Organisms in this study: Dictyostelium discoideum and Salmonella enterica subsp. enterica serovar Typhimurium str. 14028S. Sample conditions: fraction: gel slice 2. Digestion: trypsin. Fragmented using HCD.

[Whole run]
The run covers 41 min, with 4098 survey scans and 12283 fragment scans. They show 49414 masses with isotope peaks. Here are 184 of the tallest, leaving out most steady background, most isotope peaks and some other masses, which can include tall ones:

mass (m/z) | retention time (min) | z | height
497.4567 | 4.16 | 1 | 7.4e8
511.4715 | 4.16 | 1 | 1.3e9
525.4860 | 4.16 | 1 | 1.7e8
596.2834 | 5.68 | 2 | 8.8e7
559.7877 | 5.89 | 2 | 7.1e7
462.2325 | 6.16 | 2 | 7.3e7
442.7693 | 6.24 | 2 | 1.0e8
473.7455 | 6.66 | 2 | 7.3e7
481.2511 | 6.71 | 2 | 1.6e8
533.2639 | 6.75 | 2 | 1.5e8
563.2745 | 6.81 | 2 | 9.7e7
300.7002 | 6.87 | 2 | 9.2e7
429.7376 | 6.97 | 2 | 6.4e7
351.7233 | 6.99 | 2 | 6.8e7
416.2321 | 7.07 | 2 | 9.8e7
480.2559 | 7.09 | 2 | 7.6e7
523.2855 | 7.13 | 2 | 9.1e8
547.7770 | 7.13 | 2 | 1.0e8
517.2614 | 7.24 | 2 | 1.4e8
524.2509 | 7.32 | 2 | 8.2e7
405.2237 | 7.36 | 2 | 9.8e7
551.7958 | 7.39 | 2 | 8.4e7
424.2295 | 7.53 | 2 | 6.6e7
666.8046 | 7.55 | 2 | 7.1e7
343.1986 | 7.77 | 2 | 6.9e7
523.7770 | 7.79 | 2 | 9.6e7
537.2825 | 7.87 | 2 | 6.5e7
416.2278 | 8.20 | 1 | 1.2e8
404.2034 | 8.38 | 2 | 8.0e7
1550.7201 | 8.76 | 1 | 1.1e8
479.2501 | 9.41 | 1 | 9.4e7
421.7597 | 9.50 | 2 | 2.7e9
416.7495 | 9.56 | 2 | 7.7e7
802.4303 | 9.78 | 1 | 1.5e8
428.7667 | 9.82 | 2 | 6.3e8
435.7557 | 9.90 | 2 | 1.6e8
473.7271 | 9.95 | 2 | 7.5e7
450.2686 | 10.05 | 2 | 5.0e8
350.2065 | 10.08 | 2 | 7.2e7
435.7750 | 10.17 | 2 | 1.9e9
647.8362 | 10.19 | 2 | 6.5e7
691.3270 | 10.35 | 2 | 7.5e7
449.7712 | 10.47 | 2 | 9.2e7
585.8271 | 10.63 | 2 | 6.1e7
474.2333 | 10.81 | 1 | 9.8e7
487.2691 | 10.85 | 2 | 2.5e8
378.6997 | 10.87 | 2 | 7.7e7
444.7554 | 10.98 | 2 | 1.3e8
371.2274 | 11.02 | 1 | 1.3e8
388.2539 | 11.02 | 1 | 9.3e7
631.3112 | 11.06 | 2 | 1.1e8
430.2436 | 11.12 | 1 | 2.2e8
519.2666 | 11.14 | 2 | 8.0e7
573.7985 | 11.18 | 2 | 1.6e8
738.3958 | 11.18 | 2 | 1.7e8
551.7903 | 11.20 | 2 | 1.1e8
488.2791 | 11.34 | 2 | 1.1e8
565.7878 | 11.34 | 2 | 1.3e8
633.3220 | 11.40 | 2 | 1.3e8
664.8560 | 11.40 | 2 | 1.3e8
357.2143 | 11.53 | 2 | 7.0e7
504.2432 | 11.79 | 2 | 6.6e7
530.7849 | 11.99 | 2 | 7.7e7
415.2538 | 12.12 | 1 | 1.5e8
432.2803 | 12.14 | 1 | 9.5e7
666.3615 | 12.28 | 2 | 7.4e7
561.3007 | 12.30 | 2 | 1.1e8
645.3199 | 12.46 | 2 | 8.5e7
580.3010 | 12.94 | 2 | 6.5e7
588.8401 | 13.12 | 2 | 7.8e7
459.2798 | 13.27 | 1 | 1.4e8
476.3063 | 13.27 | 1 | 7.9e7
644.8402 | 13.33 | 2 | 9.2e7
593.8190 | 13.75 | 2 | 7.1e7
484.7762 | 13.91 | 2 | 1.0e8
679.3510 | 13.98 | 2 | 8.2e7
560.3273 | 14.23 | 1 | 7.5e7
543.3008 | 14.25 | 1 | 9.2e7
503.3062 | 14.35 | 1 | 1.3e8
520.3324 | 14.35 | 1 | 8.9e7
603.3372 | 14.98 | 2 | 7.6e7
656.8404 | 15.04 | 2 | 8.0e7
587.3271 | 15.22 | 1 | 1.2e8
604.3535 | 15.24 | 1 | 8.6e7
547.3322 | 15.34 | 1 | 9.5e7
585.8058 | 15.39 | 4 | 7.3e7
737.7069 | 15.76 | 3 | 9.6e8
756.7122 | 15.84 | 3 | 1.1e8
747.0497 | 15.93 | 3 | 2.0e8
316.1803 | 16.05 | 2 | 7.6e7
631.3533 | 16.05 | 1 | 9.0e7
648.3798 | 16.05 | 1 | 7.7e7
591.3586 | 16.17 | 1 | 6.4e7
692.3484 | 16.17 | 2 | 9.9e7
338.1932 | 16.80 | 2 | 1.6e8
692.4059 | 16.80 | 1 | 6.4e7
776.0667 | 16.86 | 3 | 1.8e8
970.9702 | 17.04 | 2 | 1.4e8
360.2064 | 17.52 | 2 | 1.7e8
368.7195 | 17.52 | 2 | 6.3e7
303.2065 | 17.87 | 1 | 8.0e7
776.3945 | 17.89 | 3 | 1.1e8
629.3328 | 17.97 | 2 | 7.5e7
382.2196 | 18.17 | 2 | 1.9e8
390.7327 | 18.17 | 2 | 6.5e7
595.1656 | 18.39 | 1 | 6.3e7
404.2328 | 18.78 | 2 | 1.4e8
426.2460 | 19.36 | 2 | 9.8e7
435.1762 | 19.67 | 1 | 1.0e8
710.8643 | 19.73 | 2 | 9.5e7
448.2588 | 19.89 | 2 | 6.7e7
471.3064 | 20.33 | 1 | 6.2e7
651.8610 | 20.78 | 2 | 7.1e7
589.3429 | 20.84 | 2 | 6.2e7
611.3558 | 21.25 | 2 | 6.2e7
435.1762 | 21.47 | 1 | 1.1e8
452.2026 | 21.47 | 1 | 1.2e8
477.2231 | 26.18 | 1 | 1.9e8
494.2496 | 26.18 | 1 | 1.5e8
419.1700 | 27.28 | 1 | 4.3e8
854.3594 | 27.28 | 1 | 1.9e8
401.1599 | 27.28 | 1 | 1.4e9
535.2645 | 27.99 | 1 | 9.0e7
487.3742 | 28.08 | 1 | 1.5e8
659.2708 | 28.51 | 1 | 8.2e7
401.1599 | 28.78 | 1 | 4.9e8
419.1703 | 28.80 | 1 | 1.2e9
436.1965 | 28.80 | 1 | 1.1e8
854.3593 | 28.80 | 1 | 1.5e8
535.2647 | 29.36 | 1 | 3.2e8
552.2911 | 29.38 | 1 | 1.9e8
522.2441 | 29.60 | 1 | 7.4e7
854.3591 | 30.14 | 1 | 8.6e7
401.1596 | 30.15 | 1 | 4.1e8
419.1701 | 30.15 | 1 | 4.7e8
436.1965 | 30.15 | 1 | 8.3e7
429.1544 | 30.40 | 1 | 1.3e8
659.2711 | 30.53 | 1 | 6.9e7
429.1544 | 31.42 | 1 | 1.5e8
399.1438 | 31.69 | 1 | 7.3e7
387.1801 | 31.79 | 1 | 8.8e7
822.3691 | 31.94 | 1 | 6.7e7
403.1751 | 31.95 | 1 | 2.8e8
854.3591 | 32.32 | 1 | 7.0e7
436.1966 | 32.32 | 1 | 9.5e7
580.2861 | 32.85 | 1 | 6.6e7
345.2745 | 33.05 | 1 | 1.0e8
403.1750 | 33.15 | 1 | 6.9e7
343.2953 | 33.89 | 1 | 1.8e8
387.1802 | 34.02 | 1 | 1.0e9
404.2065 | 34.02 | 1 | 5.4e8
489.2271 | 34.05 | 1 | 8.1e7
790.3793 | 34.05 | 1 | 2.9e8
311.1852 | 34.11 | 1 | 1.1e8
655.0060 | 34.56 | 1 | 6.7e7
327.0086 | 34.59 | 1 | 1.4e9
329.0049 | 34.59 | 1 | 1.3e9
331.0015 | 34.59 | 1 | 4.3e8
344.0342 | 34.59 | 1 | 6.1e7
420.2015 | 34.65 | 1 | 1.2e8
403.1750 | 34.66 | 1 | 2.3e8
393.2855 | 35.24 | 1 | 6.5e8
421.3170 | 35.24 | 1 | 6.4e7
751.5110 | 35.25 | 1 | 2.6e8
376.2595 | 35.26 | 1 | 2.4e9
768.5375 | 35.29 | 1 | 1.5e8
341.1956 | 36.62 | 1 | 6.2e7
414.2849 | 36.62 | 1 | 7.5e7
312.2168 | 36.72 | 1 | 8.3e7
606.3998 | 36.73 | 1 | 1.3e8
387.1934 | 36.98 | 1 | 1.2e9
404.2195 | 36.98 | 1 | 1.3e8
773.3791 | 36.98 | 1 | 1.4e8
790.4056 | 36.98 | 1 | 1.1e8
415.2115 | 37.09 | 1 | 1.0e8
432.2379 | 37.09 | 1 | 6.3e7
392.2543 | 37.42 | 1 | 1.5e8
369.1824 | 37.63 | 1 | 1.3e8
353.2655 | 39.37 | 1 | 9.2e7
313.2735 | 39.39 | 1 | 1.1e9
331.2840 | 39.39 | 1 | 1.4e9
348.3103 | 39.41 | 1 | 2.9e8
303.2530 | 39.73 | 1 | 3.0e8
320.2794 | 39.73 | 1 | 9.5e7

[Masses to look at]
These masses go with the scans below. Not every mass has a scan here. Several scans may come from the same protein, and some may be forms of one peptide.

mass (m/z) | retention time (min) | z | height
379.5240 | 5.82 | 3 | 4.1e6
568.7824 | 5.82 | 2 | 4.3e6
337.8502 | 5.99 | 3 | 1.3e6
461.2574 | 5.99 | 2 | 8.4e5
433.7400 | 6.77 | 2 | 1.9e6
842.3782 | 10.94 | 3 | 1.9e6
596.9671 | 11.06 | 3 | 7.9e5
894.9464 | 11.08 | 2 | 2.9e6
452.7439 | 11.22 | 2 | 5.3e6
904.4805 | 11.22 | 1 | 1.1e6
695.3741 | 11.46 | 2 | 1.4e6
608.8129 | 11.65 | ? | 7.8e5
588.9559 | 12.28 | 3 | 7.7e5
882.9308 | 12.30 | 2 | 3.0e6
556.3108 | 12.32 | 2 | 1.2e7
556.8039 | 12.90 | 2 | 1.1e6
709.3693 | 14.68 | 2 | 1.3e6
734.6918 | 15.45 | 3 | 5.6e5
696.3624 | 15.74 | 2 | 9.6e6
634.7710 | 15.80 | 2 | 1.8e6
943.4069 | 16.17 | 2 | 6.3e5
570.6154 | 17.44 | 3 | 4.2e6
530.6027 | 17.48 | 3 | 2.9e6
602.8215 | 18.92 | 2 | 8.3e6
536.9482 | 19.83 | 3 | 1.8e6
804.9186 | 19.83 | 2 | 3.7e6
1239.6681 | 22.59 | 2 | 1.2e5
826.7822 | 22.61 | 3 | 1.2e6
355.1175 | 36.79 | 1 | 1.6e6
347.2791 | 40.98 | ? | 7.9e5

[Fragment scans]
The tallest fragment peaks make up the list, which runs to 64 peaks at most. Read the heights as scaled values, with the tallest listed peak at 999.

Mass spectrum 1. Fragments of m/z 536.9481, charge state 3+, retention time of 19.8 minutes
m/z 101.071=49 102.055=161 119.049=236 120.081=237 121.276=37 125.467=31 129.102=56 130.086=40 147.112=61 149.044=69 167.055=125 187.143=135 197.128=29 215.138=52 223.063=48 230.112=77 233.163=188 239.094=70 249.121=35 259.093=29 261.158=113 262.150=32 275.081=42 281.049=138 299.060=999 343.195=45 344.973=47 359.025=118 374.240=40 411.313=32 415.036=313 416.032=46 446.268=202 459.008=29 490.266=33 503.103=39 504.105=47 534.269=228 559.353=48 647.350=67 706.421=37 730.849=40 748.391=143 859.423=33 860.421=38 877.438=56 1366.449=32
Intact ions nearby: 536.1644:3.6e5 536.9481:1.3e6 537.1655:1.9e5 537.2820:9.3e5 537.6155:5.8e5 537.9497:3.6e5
Peak identities: y1 at 147.112; y3 at 374.240; y4 at 534.269; y5 at 647.350; y6 at 748.391; y7 at 877.438; b2 at 261.158; b4 at 490.266; y1-H2O at 129.102; y1-NH3 at 130.086; y7-H2O at 859.423; y7-NH3 at 860.421; a2 at 233.163; TQL internal at 343.195; Imm-Q at 101.071; Imm-E at 102.055; Imm-F at 120.081
ID: LFTQLEETLC[+57.0215]NLK 0.99
Protein: WD40 repeat-containing protein (DDB_G0293070, Q54CB5)

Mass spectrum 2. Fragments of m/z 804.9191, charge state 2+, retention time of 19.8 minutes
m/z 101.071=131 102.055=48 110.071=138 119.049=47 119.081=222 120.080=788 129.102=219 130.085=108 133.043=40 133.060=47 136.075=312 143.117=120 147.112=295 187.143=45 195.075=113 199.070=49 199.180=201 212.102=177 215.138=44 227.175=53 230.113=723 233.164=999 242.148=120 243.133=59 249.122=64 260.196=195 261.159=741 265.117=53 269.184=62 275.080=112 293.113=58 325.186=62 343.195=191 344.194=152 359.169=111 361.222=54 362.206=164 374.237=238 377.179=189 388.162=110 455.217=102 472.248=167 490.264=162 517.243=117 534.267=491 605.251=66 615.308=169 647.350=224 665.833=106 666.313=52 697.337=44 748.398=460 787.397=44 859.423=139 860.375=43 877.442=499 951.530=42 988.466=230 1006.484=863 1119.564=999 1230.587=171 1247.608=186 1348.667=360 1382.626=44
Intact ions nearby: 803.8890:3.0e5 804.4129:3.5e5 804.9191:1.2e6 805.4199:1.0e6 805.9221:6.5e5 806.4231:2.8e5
The same neutral mass as scan 1, in a different charge state and at about the same time. Recurring here: scan 1's b2, b4, y1, y3, y4, y5, y6 and y7.
Peak identities: y1 at 147.112; y2 at 260.196; y3 at 374.237; y4 at 534.267; y5 at 647.350; y6 at 748.398; y7 at 877.442; y8 at 1006.484; y9 at 1119.564; y11 at 1348.667; b2 at 261.159; b3 at 362.206; b4 at 490.264; y1-H2O at 129.102; y1-NH3 at 130.085; y4-NH3 at 517.243; y7-H2O at 859.423; y8-H2O at 988.466; y10-NH3 at 1230.587; y10-H2O²⁺ at 615.308; y11-H2O²⁺ at 665.833; b3-H2O at 344.194; b4-H2O at 472.248; a2 at 233.164; TL-CO internal at 187.143; TQ-H2O internal at 212.102; TL internal at 215.138; TQ internal at 230.113; QL internal at 242.148; LE internal at 243.133; FT internal at 249.122; C[+57.0215]N internal at 275.080; TQL-H2O internal at 325.186; TQL internal at 343.195; FTQ-H2O internal at 359.169; FTQ internal at 377.179; LC[+57.0215]N internal at 388.162; Imm-Q at 101.071; Imm-E at 102.055; Imm-F at 120.080; Imm-C(cam) at 133.043
ID: LFTQLEETLC[+57.0215]NLK 0.99
Protein: WD40 repeat-containing protein (DDB_G0293070, Q54CB5)

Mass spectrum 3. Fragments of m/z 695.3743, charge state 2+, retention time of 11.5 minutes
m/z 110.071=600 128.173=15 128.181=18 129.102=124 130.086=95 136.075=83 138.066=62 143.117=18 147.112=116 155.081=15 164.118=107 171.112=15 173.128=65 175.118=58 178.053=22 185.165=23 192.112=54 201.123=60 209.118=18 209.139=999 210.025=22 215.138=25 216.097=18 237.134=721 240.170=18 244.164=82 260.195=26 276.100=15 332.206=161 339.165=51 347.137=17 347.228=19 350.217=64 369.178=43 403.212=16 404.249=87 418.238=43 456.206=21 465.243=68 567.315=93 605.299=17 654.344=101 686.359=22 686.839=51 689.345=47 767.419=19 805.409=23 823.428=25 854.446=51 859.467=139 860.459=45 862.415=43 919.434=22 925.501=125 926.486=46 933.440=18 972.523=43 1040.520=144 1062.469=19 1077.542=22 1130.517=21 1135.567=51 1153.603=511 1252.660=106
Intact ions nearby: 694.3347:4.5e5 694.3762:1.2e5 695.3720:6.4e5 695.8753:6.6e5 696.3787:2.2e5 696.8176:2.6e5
Peak identities: y1 at 147.112; y2 at 260.195; y3 at 347.228; y4 at 404.249; y5 at 567.315; y6 at 654.344; y7 at 767.419; y9 at 925.501; y10 at 1040.520; y11 at 1153.603; y12 at 1252.660; b2 at 237.134; b3 at 350.217; b4 at 465.243; b8 at 823.428; y1-H2O at 129.102; y1-NH3 at 130.086; b3-H2O at 332.206; b6-H2O at 605.299; b8-H2O at 805.409; b8-H2O²⁺ at 403.212; a2 at 209.139; parent-H2O²⁺ at 686.359; SL-CO internal at 173.128; SL internal at 201.123; Imm-H at 110.071; Imm-Y at 136.075
ID: HVIDASLSYGSIK 0.99
Protein: WD40 repeat-containing protein (DDB_G0293070, Q54CB5)

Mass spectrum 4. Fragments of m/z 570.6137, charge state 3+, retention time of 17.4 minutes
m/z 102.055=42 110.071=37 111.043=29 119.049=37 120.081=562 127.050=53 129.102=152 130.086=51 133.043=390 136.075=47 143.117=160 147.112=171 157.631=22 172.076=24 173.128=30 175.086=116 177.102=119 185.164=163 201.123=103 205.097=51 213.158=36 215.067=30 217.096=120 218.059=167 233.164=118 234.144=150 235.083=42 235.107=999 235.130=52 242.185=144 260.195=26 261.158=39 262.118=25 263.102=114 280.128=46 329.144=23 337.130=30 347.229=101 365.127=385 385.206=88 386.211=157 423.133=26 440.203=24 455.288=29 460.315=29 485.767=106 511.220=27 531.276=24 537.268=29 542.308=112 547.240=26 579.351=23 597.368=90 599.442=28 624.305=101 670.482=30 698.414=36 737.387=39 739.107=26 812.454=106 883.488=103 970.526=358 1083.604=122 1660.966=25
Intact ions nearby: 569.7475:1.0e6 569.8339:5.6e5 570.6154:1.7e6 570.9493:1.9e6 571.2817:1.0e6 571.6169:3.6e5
Peak identities: y1 at 147.112; y2 at 234.144; y3 at 347.229; y4 at 460.315; y5 at 597.368; y6 at 698.414; y7 at 812.454; y8 at 883.488; y9 at 970.526; y9²⁺ at 485.767; y10 at 1083.604; y10²⁺ at 542.308; b2 at 263.102; b3 at 423.133; y1-H2O at 129.102; y1-NH3 at 130.086; y5-H2O at 579.351; a2 at 235.107; IS-CO internal at 173.128; GF-CO internal at 177.102; IS internal at 201.123; GF internal at 205.097; C[+57.0215]G internal at 218.059; FI-CO internal at 233.164; FI internal at 261.158; FC[+57.0215]G internal at 365.127; Imm-H at 110.071; Imm-F at 120.081; Imm-C(cam) at 133.043
ID: DFC[+57.0215]GFISANTHILSK 0.99
Protein: WD40 repeat-containing protein (DDB_G0293070, Q54CB5)

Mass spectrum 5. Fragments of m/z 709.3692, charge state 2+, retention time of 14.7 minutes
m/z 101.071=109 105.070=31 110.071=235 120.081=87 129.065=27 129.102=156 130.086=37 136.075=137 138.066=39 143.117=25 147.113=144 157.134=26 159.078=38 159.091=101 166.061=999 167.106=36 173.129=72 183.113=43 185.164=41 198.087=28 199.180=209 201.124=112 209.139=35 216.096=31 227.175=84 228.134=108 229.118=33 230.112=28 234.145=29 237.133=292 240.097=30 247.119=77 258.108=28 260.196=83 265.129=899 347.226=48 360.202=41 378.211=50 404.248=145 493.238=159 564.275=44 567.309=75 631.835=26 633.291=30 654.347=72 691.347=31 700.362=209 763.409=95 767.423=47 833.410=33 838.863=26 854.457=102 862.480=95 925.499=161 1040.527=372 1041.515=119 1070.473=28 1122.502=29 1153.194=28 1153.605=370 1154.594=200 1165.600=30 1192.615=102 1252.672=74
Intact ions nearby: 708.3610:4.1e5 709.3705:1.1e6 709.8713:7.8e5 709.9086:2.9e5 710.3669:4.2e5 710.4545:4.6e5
Against scan 3, the neutral mass is about 27.99 Da heavier. Shared peaks include that scan's y4, y5, y6, y7, y9, y10, y11 and y12. Shifted by that mass: that scan's b2 to 265.129, b3 to 378.211, b4 to 493.238.
Peak identities: y1 at 147.113; y2 at 260.196; y3 at 347.226; y4 at 404.248; y5 at 567.309; y6 at 654.347; y7 at 767.423; y8 at 854.457; y9 at 925.499; y10 at 1040.527; y11 at 1153.605; y12 at 1252.672; b1 at 166.061; b2 at 265.129; b3 at 378.211; b4 at 493.238; b5 at 564.275; y1-H2O at 129.102; y1-NH3 at 130.086; b2-H2O at 247.119; b3-H2O at 360.202; b6-H2O at 633.291; b8-H2O at 833.410; a1 at 138.066; a2 at 237.133; parent-H2O²⁺ at 700.362; SL-CO internal at 173.129; SL-H2O internal at 183.113; SL internal at 201.124; ID internal at 229.118; Imm-H at 110.071; Imm-Y at 136.075
ID: [+27.9949]-HVIDASLSYGSIK 0.90
Protein: WD40 repeat-containing protein (DDB_G0293070, Q54CB5)

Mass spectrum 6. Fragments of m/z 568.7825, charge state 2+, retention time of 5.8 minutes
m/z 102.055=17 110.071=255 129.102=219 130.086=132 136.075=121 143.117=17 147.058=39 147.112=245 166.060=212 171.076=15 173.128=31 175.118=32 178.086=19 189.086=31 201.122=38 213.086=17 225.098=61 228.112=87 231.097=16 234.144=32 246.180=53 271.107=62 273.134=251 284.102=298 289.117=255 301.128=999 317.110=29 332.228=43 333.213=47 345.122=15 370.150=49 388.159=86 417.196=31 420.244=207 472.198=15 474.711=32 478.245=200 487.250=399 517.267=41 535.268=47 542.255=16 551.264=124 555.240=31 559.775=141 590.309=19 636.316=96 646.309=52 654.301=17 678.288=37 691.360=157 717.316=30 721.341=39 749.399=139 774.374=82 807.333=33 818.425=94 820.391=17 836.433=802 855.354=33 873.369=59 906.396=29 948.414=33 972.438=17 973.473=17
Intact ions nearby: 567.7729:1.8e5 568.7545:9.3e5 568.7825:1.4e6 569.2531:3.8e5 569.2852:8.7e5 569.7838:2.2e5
Peak identities: y1 at 147.112; y2 at 246.180; y3 at 333.213; y4 at 420.244; y5 at 535.268; y6 at 636.316; y7 at 749.399; y8 at 836.433; y9²⁺ at 487.250; b2 at 301.128; b3 at 388.159; b6 at 717.316; y1-H2O at 129.102; y1-NH3 at 130.086; y8-H2O at 818.425; y9-H2O²⁺ at 478.245; b3-H2O at 370.150; b8-H2O at 873.369; b9-H2O at 972.438; a2 at 273.134; parent-H2O²⁺ at 559.775; SL-CO internal at 173.128; SL internal at 201.122; HS internal at 225.098; SLTD internal at 417.196; Imm-H at 110.071; Imm-Y at 136.075
ID: YHSLTDSSVK 0.99
Protein: WD40 repeat-containing protein (DDB_G0293070, Q54CB5)

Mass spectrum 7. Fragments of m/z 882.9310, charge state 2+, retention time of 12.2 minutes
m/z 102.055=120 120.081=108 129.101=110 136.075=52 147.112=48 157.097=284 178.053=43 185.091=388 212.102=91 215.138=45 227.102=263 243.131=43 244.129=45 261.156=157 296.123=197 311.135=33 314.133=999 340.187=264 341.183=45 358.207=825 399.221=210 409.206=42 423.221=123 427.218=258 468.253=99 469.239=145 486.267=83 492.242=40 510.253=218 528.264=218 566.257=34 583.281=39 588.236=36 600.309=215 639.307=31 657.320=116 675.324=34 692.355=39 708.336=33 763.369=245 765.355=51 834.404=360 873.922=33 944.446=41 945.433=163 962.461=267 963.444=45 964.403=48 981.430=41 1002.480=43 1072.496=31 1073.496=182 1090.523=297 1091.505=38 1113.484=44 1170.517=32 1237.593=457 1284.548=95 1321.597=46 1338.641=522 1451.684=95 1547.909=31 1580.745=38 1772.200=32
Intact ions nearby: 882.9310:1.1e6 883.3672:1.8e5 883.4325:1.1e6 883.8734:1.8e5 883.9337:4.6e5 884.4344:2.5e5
Peak identities: y1 at 147.112; y2 at 261.156; y3 at 358.207; y4 at 486.267; y5 at 600.309; y6 at 763.369; y7 at 834.404; y8 at 962.461; y9 at 1090.523; y10 at 1237.593; y11 at 1338.641; y13 at 1580.745; b2 at 185.091; b3 at 314.133; b4 at 427.218; b5 at 528.264; b6 at 675.324; b9 at 1002.480; y1-H2O at 129.101; y2-NH3 at 244.129; y3-NH3 at 341.183; y4-H2O at 468.253; y4-NH3 at 469.239; y5-NH3 at 583.281; y8-NH3 at 945.433; y9-NH3 at 1073.496; y11-NH3 at 1321.597; b3-H2O at 296.123; b4-H2O at 409.206; b5-H2O at 510.253; b6-H2O at 657.320; a2 at 157.097; a4 at 399.221; parent-H2O²⁺ at 873.922; PN internal at 212.102; LT internal at 215.138; PE internal at 227.102; EL internal at 243.131; PEL internal at 340.187; Imm-E at 102.055; Imm-F at 120.081; Imm-Y at 136.075
ID: SPELTFQQAYNQPNK 0.99
Protein: WD40 repeat-containing protein (DDB_G0293070, Q54CB5)

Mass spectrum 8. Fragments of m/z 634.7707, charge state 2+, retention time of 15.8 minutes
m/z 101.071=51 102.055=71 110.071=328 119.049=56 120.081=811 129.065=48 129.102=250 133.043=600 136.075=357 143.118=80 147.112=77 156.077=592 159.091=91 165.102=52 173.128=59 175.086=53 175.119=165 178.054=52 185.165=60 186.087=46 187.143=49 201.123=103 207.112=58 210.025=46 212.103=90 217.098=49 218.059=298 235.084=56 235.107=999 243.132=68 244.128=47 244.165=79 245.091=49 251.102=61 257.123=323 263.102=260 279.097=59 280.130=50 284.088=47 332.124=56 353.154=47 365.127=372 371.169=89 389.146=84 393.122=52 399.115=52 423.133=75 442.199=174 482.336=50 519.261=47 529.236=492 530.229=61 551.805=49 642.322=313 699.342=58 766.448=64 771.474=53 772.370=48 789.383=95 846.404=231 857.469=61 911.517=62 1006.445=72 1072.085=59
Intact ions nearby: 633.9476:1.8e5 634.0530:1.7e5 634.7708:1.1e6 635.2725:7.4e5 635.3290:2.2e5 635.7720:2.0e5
Relative to scan 4, the neutral mass is about 441.29 Da lighter. The peaks in common include scan 4's b2 and b3. Moved by the same mass: that scan's y5 to 156.077 (y1 here), y6 to 257.123 (y2 here), y7 to 371.169 (y3 here), y8 to 442.199 (y4 here), y9 to 529.236 (y5 here).
Peak identities: y1 at 156.077; y2 at 257.123; y3 at 371.169; y4 at 442.199; y5 at 529.236; y6 at 642.322; y7 at 789.383; y8 at 846.404; y9 at 1006.445; b2 at 263.102; b3 at 423.133; y3-H2O at 353.154; y7-NH3 at 772.370; b2-H2O at 245.091; a2 at 235.107; IS-CO internal at 173.128; AN internal at 186.087; IS internal at 201.123; C[+57.0215]G internal at 218.059; FC[+57.0215]G internal at 365.127; Imm-H at 110.071; Imm-F at 120.081; Imm-C(cam) at 133.043
ID: DFC[+57.0215]GFISANTH 0.99
Protein: WD40 repeat-containing protein (DDB_G0293070, Q54CB5)

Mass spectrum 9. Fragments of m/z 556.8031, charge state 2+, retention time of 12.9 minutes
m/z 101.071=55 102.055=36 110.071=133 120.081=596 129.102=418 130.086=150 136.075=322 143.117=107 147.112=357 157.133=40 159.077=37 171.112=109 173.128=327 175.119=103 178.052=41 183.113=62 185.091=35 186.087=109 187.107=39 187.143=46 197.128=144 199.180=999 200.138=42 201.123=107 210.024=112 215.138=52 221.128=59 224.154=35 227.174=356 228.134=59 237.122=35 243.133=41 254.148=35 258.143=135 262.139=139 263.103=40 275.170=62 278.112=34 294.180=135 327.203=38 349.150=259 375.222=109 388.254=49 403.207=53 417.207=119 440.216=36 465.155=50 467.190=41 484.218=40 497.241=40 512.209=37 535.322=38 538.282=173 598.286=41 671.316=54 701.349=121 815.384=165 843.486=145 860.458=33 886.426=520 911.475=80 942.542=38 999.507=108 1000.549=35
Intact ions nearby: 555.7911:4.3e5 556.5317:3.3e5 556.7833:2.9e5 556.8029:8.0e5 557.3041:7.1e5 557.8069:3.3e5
Peak identities: y1 at 147.112; y2 at 262.139; y3 at 375.222; y4 at 538.282; y5 at 701.349; y6 at 815.384; y7 at 886.426; y8 at 999.507; b2 at 227.174; y1-H2O at 129.102; y1-NH3 at 130.086; a2 at 199.180; AN internal at 186.087; NY internal at 278.112; ANY internal at 349.150; YYL internal at 440.216; ANYY internal at 512.209; Imm-Y at 136.075
ID: LLANYYLN[+0.9840]K 0.99
Protein: WD40 repeat-containing protein (DDB_G0293070, Q54CB5)

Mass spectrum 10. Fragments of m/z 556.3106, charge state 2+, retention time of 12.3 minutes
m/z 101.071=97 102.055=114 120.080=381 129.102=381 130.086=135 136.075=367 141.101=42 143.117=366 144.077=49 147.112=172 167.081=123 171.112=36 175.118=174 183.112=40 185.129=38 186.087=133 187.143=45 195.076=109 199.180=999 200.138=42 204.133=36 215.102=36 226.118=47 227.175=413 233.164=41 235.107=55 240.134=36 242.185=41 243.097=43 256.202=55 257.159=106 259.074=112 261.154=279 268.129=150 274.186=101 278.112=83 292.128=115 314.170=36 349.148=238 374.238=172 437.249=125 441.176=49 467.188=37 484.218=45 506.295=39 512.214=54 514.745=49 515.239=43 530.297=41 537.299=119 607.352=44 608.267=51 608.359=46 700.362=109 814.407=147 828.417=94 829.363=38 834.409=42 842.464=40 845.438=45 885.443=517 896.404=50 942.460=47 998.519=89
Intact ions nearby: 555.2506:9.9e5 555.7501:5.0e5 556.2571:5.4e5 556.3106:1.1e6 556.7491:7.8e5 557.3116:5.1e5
Compared with scan 9, the neutral mass is about 0.98 Da lighter. Shared peaks include scan 9's b2 and y1. Shifted by that mass: that scan's y2 to 261.154, y3 to 374.238, y4 to 537.299, y5 to 700.362, y6 to 814.407.
Peak identities: y1 at 147.112; y2 at 261.154; y3 at 374.238; y4 at 537.299; y5 at 700.362; y6 at 814.407; y7 at 885.443; y8 at 998.519; b2 at 227.175; y1-H2O at 129.102; y1-NH3 at 130.086; a2 at 199.180; LA internal at 185.129; AN internal at 186.087; NY internal at 278.112; ANY internal at 349.148; NYY internal at 441.176; ANYY internal at 512.214; Imm-Y at 136.075
ID: LLANYYLNK 0.99
Protein: WD40 repeat-containing protein (DDB_G0293070, Q54CB5)

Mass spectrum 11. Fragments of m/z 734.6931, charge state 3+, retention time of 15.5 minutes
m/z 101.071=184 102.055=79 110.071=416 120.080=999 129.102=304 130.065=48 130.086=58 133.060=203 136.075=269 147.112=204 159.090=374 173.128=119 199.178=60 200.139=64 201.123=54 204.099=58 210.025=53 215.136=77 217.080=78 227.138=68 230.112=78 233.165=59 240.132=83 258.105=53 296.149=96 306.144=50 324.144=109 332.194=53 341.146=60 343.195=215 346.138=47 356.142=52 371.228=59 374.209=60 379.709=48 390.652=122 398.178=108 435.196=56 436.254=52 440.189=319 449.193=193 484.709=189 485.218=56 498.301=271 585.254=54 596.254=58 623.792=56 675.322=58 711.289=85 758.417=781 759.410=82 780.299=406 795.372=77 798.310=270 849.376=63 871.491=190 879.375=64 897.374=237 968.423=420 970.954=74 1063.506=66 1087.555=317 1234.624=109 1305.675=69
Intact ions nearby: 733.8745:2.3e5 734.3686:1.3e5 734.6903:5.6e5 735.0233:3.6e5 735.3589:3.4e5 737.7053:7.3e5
Peak identities: y1 at 147.112; y4 at 498.301; y6 at 758.417; y6²⁺ at 379.709; y7 at 871.491; y7²⁺ at 436.254; y9 at 1087.555; y10 at 1234.624; y11 at 1305.675; b2 at 324.144; b5 at 596.254; b6 at 711.289; b6²⁺ at 356.142; b7 at 798.310; b8 at 897.374; b8²⁺ at 449.193; b9 at 968.423; b9²⁺ at 484.709; y1-H2O at 129.102; y1-NH3 at 130.086; b7-H2O at 780.299; b7-H2O²⁺ at 390.652; b8-H2O at 879.375; b8-H2O²⁺ at 440.189; a2 at 296.149; LT internal at 215.136; SE internal at 217.080; AFS internal at 306.144; PYH internal at 398.178; Imm-Q at 101.071; Imm-E at 102.055; Imm-H at 110.071; Imm-F at 120.080; Imm-Y at 136.075; Imm-W at 159.090
ID: HWSGQDSVAFSELPYHLTK 0.99
Protein: WD40 repeat-containing protein (DDB_G0293070, Q54CB5)

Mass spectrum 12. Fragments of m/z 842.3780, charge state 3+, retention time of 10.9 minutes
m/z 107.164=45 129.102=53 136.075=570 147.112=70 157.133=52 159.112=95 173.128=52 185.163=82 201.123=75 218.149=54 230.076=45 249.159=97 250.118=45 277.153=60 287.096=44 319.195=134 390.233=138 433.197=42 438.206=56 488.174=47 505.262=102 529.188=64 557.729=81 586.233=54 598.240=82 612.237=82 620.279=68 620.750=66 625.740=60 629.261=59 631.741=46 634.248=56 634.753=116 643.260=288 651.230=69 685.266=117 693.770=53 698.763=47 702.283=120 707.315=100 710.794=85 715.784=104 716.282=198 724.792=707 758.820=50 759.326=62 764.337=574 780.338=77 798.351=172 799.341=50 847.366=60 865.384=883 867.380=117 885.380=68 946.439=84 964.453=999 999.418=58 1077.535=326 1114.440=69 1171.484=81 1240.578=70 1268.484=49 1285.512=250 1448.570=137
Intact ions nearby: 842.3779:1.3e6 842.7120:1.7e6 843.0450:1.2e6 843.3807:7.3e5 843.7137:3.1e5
Peak identities: y1 at 147.112; y2 at 218.149; y3 at 319.195; y4 at 390.233; y5 at 505.262; y6 at 620.279; y7 at 707.315; y8 at 764.337; y9 at 865.384; y9²⁺ at 433.197; y10 at 964.453; y11 at 1077.535; y12 at 1240.578; b4 at 438.206; b5 at 598.240; b6 at 685.266; b7 at 798.351; b8 at 885.380; b9 at 999.418; b10 at 1114.440; b10²⁺ at 557.729; b11 at 1171.484; b11²⁺ at 586.233; b12 at 1285.512; b12²⁺ at 643.260; b13 at 1448.570; b13²⁺ at 724.792; y1-H2O at 129.102; y2-NH3 at 201.123; y9-H2O at 847.366; y10-H2O at 946.439; b7-H2O at 780.338; b8-H2O at 867.380; b12-NH3 at 1268.484; b12-H2O²⁺ at 634.248; b12-NH3²⁺ at 634.753; b13-H2O²⁺ at 715.784; b13-NH3²⁺ at 716.282; a2 at 159.112; ND internal at 230.076; YI-CO internal at 249.159; YI internal at 277.153; NDG internal at 287.096; Imm-Y at 136.075
ID: SVNHC[+57.0215]SLSNDGNYIVTGSDDATAK 0.99
Protein: WD40 repeat-containing protein (DDB_G0293070, Q54CB5)

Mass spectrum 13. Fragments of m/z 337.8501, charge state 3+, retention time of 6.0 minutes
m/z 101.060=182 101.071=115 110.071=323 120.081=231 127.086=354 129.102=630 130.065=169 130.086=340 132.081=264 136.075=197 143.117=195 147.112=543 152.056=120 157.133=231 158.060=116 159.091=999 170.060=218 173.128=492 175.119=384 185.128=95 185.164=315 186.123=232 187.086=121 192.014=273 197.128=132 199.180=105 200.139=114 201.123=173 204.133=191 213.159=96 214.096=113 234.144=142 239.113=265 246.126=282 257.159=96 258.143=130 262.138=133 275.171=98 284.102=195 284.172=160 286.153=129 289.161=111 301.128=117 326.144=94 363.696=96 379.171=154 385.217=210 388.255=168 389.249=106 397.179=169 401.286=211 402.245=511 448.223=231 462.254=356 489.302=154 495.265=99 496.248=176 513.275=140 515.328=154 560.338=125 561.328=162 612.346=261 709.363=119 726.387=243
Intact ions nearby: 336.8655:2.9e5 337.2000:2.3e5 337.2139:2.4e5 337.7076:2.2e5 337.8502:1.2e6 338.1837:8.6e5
Peak identities: y1 at 147.112; y2 at 284.172; y3 at 385.217; y4 at 513.275; y5 at 612.346; y6 at 726.387; y6²⁺ at 363.696; b2 at 286.153; y1-H2O at 129.102; y1-NH3 at 130.086; y4-H2O at 495.265; y4-NH3 at 496.248; y6-NH3 at 709.363; y7-NH3²⁺ at 448.223; Imm-Q at 101.071; Imm-H at 110.071; Imm-W at 159.091
ID: VWNVQTHK 0.99
Protein: WD40 repeat-containing protein (DDB_G0293070, Q54CB5)

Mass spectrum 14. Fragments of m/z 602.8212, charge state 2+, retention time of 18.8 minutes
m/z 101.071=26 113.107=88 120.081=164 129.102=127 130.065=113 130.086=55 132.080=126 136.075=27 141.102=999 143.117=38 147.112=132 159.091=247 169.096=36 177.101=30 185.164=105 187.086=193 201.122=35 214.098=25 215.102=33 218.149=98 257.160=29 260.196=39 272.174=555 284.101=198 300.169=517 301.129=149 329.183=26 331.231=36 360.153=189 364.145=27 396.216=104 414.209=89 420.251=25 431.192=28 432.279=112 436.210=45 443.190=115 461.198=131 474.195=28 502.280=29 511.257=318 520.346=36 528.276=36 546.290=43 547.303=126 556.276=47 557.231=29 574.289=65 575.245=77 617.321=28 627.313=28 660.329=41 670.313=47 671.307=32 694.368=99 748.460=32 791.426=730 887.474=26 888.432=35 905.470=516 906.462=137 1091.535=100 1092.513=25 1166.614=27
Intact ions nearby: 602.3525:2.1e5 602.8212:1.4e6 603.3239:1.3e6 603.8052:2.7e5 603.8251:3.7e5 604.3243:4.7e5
Peak identities: y1 at 147.112; y2 at 218.149; y3 at 331.231; y4 at 432.279; y5 at 547.303; y6 at 694.368; y7 at 791.426; y7²⁺ at 396.216; y8 at 905.470; y9 at 1091.535; b2 at 300.169; b3 at 414.209; b4 at 511.257; y1-H2O at 129.102; y1-NH3 at 130.086; y2-NH3 at 201.122; y8-NH3 at 888.432; a2 at 272.174; WN internal at 301.129; PFD internal at 360.153; FDT internal at 364.145; PFDT internal at 461.198; NPFD internal at 474.195; Imm-F at 120.081; Imm-W at 159.091
ID: IWNPFDTIAK 0.99
Protein: WD40 repeat-containing protein (DDB_G0293070, Q54CB5)

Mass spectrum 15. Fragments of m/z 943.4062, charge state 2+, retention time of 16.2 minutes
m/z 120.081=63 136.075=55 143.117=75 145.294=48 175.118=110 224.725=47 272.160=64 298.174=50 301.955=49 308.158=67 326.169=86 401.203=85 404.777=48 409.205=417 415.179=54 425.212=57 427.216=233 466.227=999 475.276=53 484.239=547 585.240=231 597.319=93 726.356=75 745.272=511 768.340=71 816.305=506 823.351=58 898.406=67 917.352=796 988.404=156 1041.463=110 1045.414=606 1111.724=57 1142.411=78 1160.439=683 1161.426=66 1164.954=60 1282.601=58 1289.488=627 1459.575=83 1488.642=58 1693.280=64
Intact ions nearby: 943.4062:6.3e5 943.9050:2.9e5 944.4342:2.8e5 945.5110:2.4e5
Peak identities: y1 at 175.118; y3 at 425.212; y4 at 585.240; y5 at 745.272; y6 at 816.305; y7 at 917.352; y8 at 988.404; y9 at 1045.414; y10 at 1160.439; y11 at 1289.488; y13 at 1459.575; b3 at 326.169; b4 at 427.216; b5 at 484.239; b6 at 597.319; b7 at 726.356; b9 at 898.406; y10-H2O at 1142.411; b3-H2O at 308.158; b4-H2O at 409.205; b5-H2O at 466.227; a3 at 298.174; ITG internal at 272.160; TGLE internal at 401.203; GLED internal at 415.179; Imm-Y at 136.075
ID: [-17.0265]-QTITGLEDGATAC[+57.0215]C[+57.0215]YSR 0.99
Protein: WD40 repeat-containing protein (DDB_G0293070, Q54CB5)

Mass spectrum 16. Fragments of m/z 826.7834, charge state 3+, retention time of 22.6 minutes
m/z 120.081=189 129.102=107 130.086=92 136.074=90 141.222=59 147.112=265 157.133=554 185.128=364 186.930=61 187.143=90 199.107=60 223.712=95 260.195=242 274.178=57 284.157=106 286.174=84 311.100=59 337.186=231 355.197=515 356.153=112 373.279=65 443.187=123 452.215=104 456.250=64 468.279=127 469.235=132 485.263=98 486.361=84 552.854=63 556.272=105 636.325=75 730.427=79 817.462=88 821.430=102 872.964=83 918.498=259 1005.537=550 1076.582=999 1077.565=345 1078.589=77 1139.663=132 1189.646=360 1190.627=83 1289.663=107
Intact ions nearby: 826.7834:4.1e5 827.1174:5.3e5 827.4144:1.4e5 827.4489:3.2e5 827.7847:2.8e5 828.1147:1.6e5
Peak identities: y1 at 147.112; y2 at 260.195; y3 at 373.279; y3²⁺ at 187.143; y4 at 486.361; y6 at 730.427; y7 at 817.462; y10 at 1076.582; y11 at 1189.646; y17²⁺ at 872.964; b2 at 185.128; b3 at 286.174; b8 at 821.430; b9 at 918.498; b13 at 1289.663; y1-H2O at 129.102; y1-NH3 at 130.086; b4-H2O at 355.197; b5-H2O at 468.279; a2 at 157.133; PSGN internal at 356.153; PSGNL internal at 469.235; Imm-F at 120.081
ID: AITSITFSPSGNLIASTSEDLLIK 0.99
Protein: WD40 repeat-containing protein (DDB_G0293070, Q54CB5)

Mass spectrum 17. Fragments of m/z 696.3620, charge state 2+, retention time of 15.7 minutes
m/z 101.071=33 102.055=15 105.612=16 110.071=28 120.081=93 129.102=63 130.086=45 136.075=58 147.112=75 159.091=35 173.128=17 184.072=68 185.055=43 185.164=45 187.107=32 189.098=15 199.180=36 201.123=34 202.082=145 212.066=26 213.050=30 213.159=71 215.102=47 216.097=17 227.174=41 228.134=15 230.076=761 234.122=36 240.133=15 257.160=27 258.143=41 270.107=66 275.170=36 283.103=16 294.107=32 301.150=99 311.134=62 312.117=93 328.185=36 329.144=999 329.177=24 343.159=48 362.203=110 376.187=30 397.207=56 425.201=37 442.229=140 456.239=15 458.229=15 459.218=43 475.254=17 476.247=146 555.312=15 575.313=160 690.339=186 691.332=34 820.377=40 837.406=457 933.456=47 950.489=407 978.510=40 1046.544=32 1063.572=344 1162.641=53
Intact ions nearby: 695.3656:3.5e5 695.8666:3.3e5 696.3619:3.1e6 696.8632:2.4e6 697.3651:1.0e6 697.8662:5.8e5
Peak identities: y1 at 147.112; y2 at 275.170; y3 at 362.203; y4 at 476.247; y5 at 575.313; y6 at 690.339; y7 at 837.406; y8 at 950.489; y9 at 1063.572; y10 at 1162.641; b2 at 230.076; b3 at 329.144; b4 at 442.229; b5 at 555.312; y1-H2O at 129.102; y1-NH3 at 130.086; y2-H2O at 257.160; y2-NH3 at 258.143; y4-H2O at 458.229; y4-NH3 at 459.218; y7-NH3 at 820.377; y8-NH3 at 933.456; y9-NH3 at 1046.544; b2-H2O at 212.066; b2-NH3 at 213.050; b3-H2O at 311.134; b3-NH3 at 312.117; b4-NH3 at 425.201; a2 at 202.082; a3 at 301.150; VL-CO internal at 185.164; DV-CO internal at 187.107; LL-CO internal at 199.180; VL internal at 213.159; DV internal at 215.102; SQ internal at 216.097; LL internal at 227.174; DVL internal at 328.185; LFD internal at 376.187; LFDV internal at 475.254; Imm-Q at 101.071; Imm-F at 120.081
ID: NDVLLFDVNSQK 0.99
Protein: WD40 repeat-containing protein (DDB_G0293070, Q54CB5)

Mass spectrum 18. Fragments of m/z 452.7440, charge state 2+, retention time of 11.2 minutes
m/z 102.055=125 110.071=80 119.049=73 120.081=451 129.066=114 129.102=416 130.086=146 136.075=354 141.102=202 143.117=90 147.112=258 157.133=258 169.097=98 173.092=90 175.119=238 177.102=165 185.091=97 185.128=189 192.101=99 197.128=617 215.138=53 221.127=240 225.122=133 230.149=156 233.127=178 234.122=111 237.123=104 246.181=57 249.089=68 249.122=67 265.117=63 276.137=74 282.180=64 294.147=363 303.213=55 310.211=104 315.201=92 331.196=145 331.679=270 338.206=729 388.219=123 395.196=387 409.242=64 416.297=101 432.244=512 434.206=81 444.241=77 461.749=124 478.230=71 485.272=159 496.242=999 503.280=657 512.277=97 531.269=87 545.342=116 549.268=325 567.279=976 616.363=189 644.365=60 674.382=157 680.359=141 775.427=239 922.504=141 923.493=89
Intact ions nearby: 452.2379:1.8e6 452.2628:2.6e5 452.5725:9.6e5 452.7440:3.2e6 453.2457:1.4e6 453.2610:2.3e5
Peak identities: y1 at 147.112; y2 at 294.147; y3 at 395.196; y4 at 496.242; y5 at 567.279; y6 at 680.359; b2 at 225.122; b3 at 338.206; b4 at 409.242; y1-H2O at 129.102; y1-NH3 at 130.086; y2-CH4SO at 230.149; y2-H2O at 276.137; y3-CH4SO at 331.196; y4-CH4SO at 432.244; y4-H2O at 478.230; y5-CH4SO at 503.280; y5-H2O at 549.268; y6-CH4SO at 616.363; y6-H2O²⁺ at 331.679; y7-H2O²⁺ at 388.219; a2 at 197.128; a3 at 310.211; LA-CO internal at 157.133; AT internal at 173.092; LA internal at 185.128; TM[+15.9949] internal at 249.089
ID: [-17.0265]-QILATTM[+15.9949]K 0.99
Protein: WD40 repeat-containing protein (DDB_G0293070, Q54CB5)

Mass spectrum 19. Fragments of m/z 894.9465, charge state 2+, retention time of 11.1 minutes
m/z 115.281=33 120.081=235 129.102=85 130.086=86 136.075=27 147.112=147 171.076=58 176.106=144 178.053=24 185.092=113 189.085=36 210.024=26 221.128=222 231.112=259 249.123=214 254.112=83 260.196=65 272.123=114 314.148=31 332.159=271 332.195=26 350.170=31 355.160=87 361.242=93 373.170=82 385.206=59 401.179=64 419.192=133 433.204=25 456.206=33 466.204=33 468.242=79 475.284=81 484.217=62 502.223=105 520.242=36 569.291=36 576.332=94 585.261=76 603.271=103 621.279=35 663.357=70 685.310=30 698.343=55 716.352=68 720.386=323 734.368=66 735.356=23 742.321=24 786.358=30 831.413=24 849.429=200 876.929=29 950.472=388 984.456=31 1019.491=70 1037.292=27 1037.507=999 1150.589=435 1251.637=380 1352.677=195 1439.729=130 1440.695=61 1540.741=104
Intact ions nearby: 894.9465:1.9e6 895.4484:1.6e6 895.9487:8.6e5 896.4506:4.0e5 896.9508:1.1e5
Peak identities: y1 at 147.112; y2 at 260.196; y3 at 361.242; y4 at 475.284; y5 at 576.332; y6 at 663.357; y7 at 720.386; y8 at 849.429; y9 at 950.472; y10 at 1037.507; y11 at 1150.589; y12 at 1251.637; y13 at 1352.677; y14 at 1439.729; b2 at 249.123; b3 at 350.170; y1-H2O at 129.102; y1-NH3 at 130.086; y8-H2O at 831.413; y10-H2O at 1019.491; b2-H2O at 231.112; b3-H2O at 332.159; b4-H2O at 419.192; b5-H2O at 520.242; b6-H2O at 621.279; b7-H2O at 734.368; a2 at 221.128; TS-H2O internal at 171.076; TS internal at 189.085; Imm-F at 120.081
ID: FTTSTTLSTEGSTNTIK 0.99
Protein: WD40 repeat-containing protein (DDB_G0293070, Q54CB5)

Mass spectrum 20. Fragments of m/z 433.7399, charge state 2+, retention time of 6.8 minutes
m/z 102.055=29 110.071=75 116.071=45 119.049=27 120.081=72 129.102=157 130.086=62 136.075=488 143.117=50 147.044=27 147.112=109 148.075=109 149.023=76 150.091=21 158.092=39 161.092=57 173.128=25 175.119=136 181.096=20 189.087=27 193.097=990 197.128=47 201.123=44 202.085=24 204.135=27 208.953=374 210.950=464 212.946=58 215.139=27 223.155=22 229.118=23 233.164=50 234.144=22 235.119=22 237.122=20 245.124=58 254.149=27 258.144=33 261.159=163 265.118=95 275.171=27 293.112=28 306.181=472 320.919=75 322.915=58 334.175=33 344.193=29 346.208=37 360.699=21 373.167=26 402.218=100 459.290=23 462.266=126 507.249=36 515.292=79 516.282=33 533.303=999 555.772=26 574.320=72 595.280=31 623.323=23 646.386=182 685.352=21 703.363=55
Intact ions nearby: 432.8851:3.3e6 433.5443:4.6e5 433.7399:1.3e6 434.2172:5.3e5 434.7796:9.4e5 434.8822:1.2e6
Peak identities: y1 at 175.119; y4 at 462.266; y5 at 533.303; y6 at 646.386; b2 at 334.175; y1-NH3 at 158.092; y2-NH3 at 245.124; y3-NH3 at 344.193; y5-H2O at 515.292; a1 at 193.097; a2 at 306.181; TV-CO internal at 173.128; TV internal at 201.123; Imm-Y at 136.075
ID: [+57.0215]-YIATVSR 0.85
Protein: WD40 repeat-containing protein (DDB_G0293070, Q54CB5)

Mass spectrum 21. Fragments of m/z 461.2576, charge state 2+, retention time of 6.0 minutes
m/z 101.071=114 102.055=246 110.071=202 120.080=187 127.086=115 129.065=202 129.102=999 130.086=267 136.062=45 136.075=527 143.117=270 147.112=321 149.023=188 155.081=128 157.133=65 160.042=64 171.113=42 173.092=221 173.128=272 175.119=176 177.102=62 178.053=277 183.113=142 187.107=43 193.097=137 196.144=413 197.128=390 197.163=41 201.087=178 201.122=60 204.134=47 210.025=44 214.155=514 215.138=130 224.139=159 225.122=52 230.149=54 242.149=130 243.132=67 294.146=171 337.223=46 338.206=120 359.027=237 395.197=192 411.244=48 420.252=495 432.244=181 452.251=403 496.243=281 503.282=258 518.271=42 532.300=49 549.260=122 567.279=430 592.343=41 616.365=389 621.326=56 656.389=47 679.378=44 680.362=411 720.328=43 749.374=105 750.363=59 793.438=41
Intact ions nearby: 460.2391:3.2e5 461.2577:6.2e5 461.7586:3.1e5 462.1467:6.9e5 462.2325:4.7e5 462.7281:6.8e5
Relative to scan 18, the neutral mass is about 17.03 Da heavier. The peaks in common include that scan's y1, y2, y3, y4, y5 and y6. Shifted by that mass: scan 18's b2 to 242.149.
Peak identities: y1 at 147.112; y2 at 294.146; y3 at 395.197; y4 at 496.243; y5 at 567.279; y6 at 680.362; y7 at 793.438; b2 at 242.149; y1-H2O at 129.102; y1-NH3 at 130.086; y2-CH4SO at 230.149; y4-CH4SO at 432.244; y5-CH4SO at 503.282; y5-H2O at 549.260; y6-CH4SO at 616.365; b2-H2O at 224.139; b2-NH3 at 225.122; b3-H2O at 337.223; b3-NH3 at 338.206; a1 at 101.071; a2 at 214.155; parent-H2O²⁺ at 452.251
ID: QILATTM[+15.9949]K 0.99
Protein: WD40 repeat-containing protein (DDB_G0293070, Q54CB5)

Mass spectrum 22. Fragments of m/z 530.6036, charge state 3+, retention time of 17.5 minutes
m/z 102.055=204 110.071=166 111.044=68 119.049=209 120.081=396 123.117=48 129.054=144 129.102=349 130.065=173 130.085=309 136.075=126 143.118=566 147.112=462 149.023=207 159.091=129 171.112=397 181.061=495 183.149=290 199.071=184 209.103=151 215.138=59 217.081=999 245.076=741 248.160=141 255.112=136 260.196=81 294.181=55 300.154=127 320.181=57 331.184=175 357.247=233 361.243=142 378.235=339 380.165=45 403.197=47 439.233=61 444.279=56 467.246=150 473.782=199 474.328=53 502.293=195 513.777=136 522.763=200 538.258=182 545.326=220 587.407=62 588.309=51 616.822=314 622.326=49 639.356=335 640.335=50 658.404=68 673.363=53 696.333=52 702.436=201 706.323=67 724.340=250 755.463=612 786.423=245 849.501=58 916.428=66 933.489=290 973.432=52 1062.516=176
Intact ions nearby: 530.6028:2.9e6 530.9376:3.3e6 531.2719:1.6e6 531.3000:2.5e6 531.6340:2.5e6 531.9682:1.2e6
Peak identities: y1 at 147.112; y2 at 260.196; y4 at 502.293; y5 at 639.356; y5²⁺ at 320.181; y6 at 786.423; y7 at 933.489; y7²⁺ at 467.246; y9²⁺ at 588.309; y10²⁺ at 616.822; y11²⁺ at 673.363; b2 at 245.076; y1-H2O at 129.102; y1-NH3 at 130.085; y5-NH3 at 622.326; y8-H2O²⁺ at 522.763; a2 at 217.081; IG-CO internal at 143.118; IG internal at 171.112; EIG internal at 300.154; HNQ internal at 380.165; Imm-E at 102.055; Imm-H at 110.071; Imm-F at 120.081
ID: DEIGLEFFHNQLK 0.99
Protein: WD40 repeat-containing protein (DDB_G0293070, Q54CB5)
Looks chimeric with: AHTLDWLPITSPIK [z=3] - b2 at 209.103; y3 at 357.247; y4 at 444.279; b5 at 538.258; y5 at 545.326; b6 at 724.340; y7 at 755.463

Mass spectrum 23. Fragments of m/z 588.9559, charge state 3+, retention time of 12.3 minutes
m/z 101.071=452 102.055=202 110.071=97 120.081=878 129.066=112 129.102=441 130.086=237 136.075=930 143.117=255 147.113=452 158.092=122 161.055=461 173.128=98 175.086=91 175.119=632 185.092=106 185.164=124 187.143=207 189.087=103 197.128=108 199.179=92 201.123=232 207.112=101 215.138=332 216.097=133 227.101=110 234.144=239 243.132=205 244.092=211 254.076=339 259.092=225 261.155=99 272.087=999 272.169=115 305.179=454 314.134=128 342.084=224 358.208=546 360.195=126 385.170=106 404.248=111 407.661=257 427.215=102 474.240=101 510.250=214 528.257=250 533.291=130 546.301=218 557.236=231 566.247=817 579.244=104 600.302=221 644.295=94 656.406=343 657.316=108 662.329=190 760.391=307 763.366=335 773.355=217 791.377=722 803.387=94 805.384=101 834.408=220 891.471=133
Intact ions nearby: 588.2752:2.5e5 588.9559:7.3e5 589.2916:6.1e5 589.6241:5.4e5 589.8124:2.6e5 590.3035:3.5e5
Same neutral mass as scan 7, in a different charge state and at about the same time. Shared peaks include that scan's b4, b5, y1, y2, y3, y5, y6 and y7.
Peak identities: y1 at 147.113; y2 at 261.155; y3 at 358.208; y5 at 600.302; y6 at 763.366; y7 at 834.408; b2 at 185.092; b3 at 314.134; b4 at 427.215; b5 at 528.257; b7 at 803.387; y1-H2O at 129.102; y1-NH3 at 130.086; b5-H2O at 510.250; b6-H2O at 657.316; Imm-Q at 101.071; Imm-E at 102.055; Imm-F at 120.081; Imm-Y at 136.075
ID: SPELTFQQAYNQPNK 0.99
Protein: WD40 repeat-containing protein (DDB_G0293070, Q54CB5)

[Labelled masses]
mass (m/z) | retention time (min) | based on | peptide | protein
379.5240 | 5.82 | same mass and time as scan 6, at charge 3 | YHSLTDSSVK | WD40 repeat-containing protein (Q54CB5)
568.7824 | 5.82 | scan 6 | YHSLTDSSVK | WD40 repeat-containing protein (Q54CB5)
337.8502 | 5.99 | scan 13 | VWNVQTHK | WD40 repeat-containing protein (Q54CB5)
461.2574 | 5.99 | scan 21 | QILATTM[+15.9949]K | WD40 repeat-containing protein (Q54CB5)
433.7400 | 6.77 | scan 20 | [+57.0215]-YIATVSR | WD40 repeat-containing protein (Q54CB5)
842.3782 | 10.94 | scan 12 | SVNHC[+57.0215]SLSNDGNYIVTGSDDATAK | WD40 repeat-containing protein (Q54CB5)
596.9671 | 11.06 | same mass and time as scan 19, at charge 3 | FTTSTTLSTEGSTNTIK | WD40 repeat-containing protein (Q54CB5)
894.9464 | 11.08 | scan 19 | FTTSTTLSTEGSTNTIK | WD40 repeat-containing protein (Q54CB5)
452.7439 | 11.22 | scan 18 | [-17.0265]-QILATTM[+15.9949]K | WD40 repeat-containing protein (Q54CB5)
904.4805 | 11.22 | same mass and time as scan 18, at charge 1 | [-17.0265]-QILATTM[+15.9949]K | WD40 repeat-containing protein (Q54CB5)
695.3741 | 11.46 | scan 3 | HVIDASLSYGSIK | WD40 repeat-containing protein (Q54CB5)
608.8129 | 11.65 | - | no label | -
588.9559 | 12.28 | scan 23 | SPELTFQQAYNQPNK | WD40 repeat-containing protein (Q54CB5)
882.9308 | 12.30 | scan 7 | SPELTFQQAYNQPNK | WD40 repeat-containing protein (Q54CB5)
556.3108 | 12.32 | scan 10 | LLANYYLNK | WD40 repeat-containing protein (Q54CB5)
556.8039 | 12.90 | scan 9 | LLANYYLN[+0.9840]K | WD40 repeat-containing protein (Q54CB5)
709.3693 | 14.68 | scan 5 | [+27.9949]-HVIDASLSYGSIK | WD40 repeat-containing protein (Q54CB5)
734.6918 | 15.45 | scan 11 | HWSGQDSVAFSELPYHLTK | WD40 repeat-containing protein (Q54CB5)
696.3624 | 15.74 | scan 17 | NDVLLFDVNSQK | WD40 repeat-containing protein (Q54CB5)
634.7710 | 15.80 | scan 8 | DFC[+57.0215]GFISANTH | WD40 repeat-containing protein (Q54CB5)
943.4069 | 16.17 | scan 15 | [-17.0265]-QTITGLEDGATAC[+57.0215]C[+57.0215]YSR | WD40 repeat-containing protein (Q54CB5)
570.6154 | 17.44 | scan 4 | DFC[+57.0215]GFISANTHILSK | WD40 repeat-containing protein (Q54CB5)
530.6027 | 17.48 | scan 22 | DEIGLEFFHNQLK | WD40 repeat-containing protein (Q54CB5)
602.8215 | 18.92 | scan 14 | IWNPFDTIAK | WD40 repeat-containing protein (Q54CB5)
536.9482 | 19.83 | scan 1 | LFTQLEETLC[+57.0215]NLK | WD40 repeat-containing protein (Q54CB5)
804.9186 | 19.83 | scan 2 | LFTQLEETLC[+57.0215]NLK | WD40 repeat-containing protein (Q54CB5)
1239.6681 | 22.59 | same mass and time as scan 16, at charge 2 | AITSITFSPSGNLIASTSEDLLIK | WD40 repeat-containing protein (Q54CB5)
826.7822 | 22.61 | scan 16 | AITSITFSPSGNLIASTSEDLLIK | WD40 repeat-containing protein (Q54CB5)
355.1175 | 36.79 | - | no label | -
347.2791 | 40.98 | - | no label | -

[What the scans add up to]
- Scans 1, 2, 3, 4, 5, 6, 7, 8, 9, 10, 11, 12, 13, 14, 15, 16, 17, 18, 19, 20, 21, 22 and 23: 18 peptides of WD40 repeat-containing protein (DDB_G0293070, Q54CB5). These scans cover residues 1319-1331, 1338-1347, 1351-1359, 1367-1385, 1388-1400, 1453-1482, 1516-1532, 1676-1685, 1690-1702, 1712-1731, 1742-1765, 1830-1861, 1902-1918 and 1928-1934 of its 2430 residues.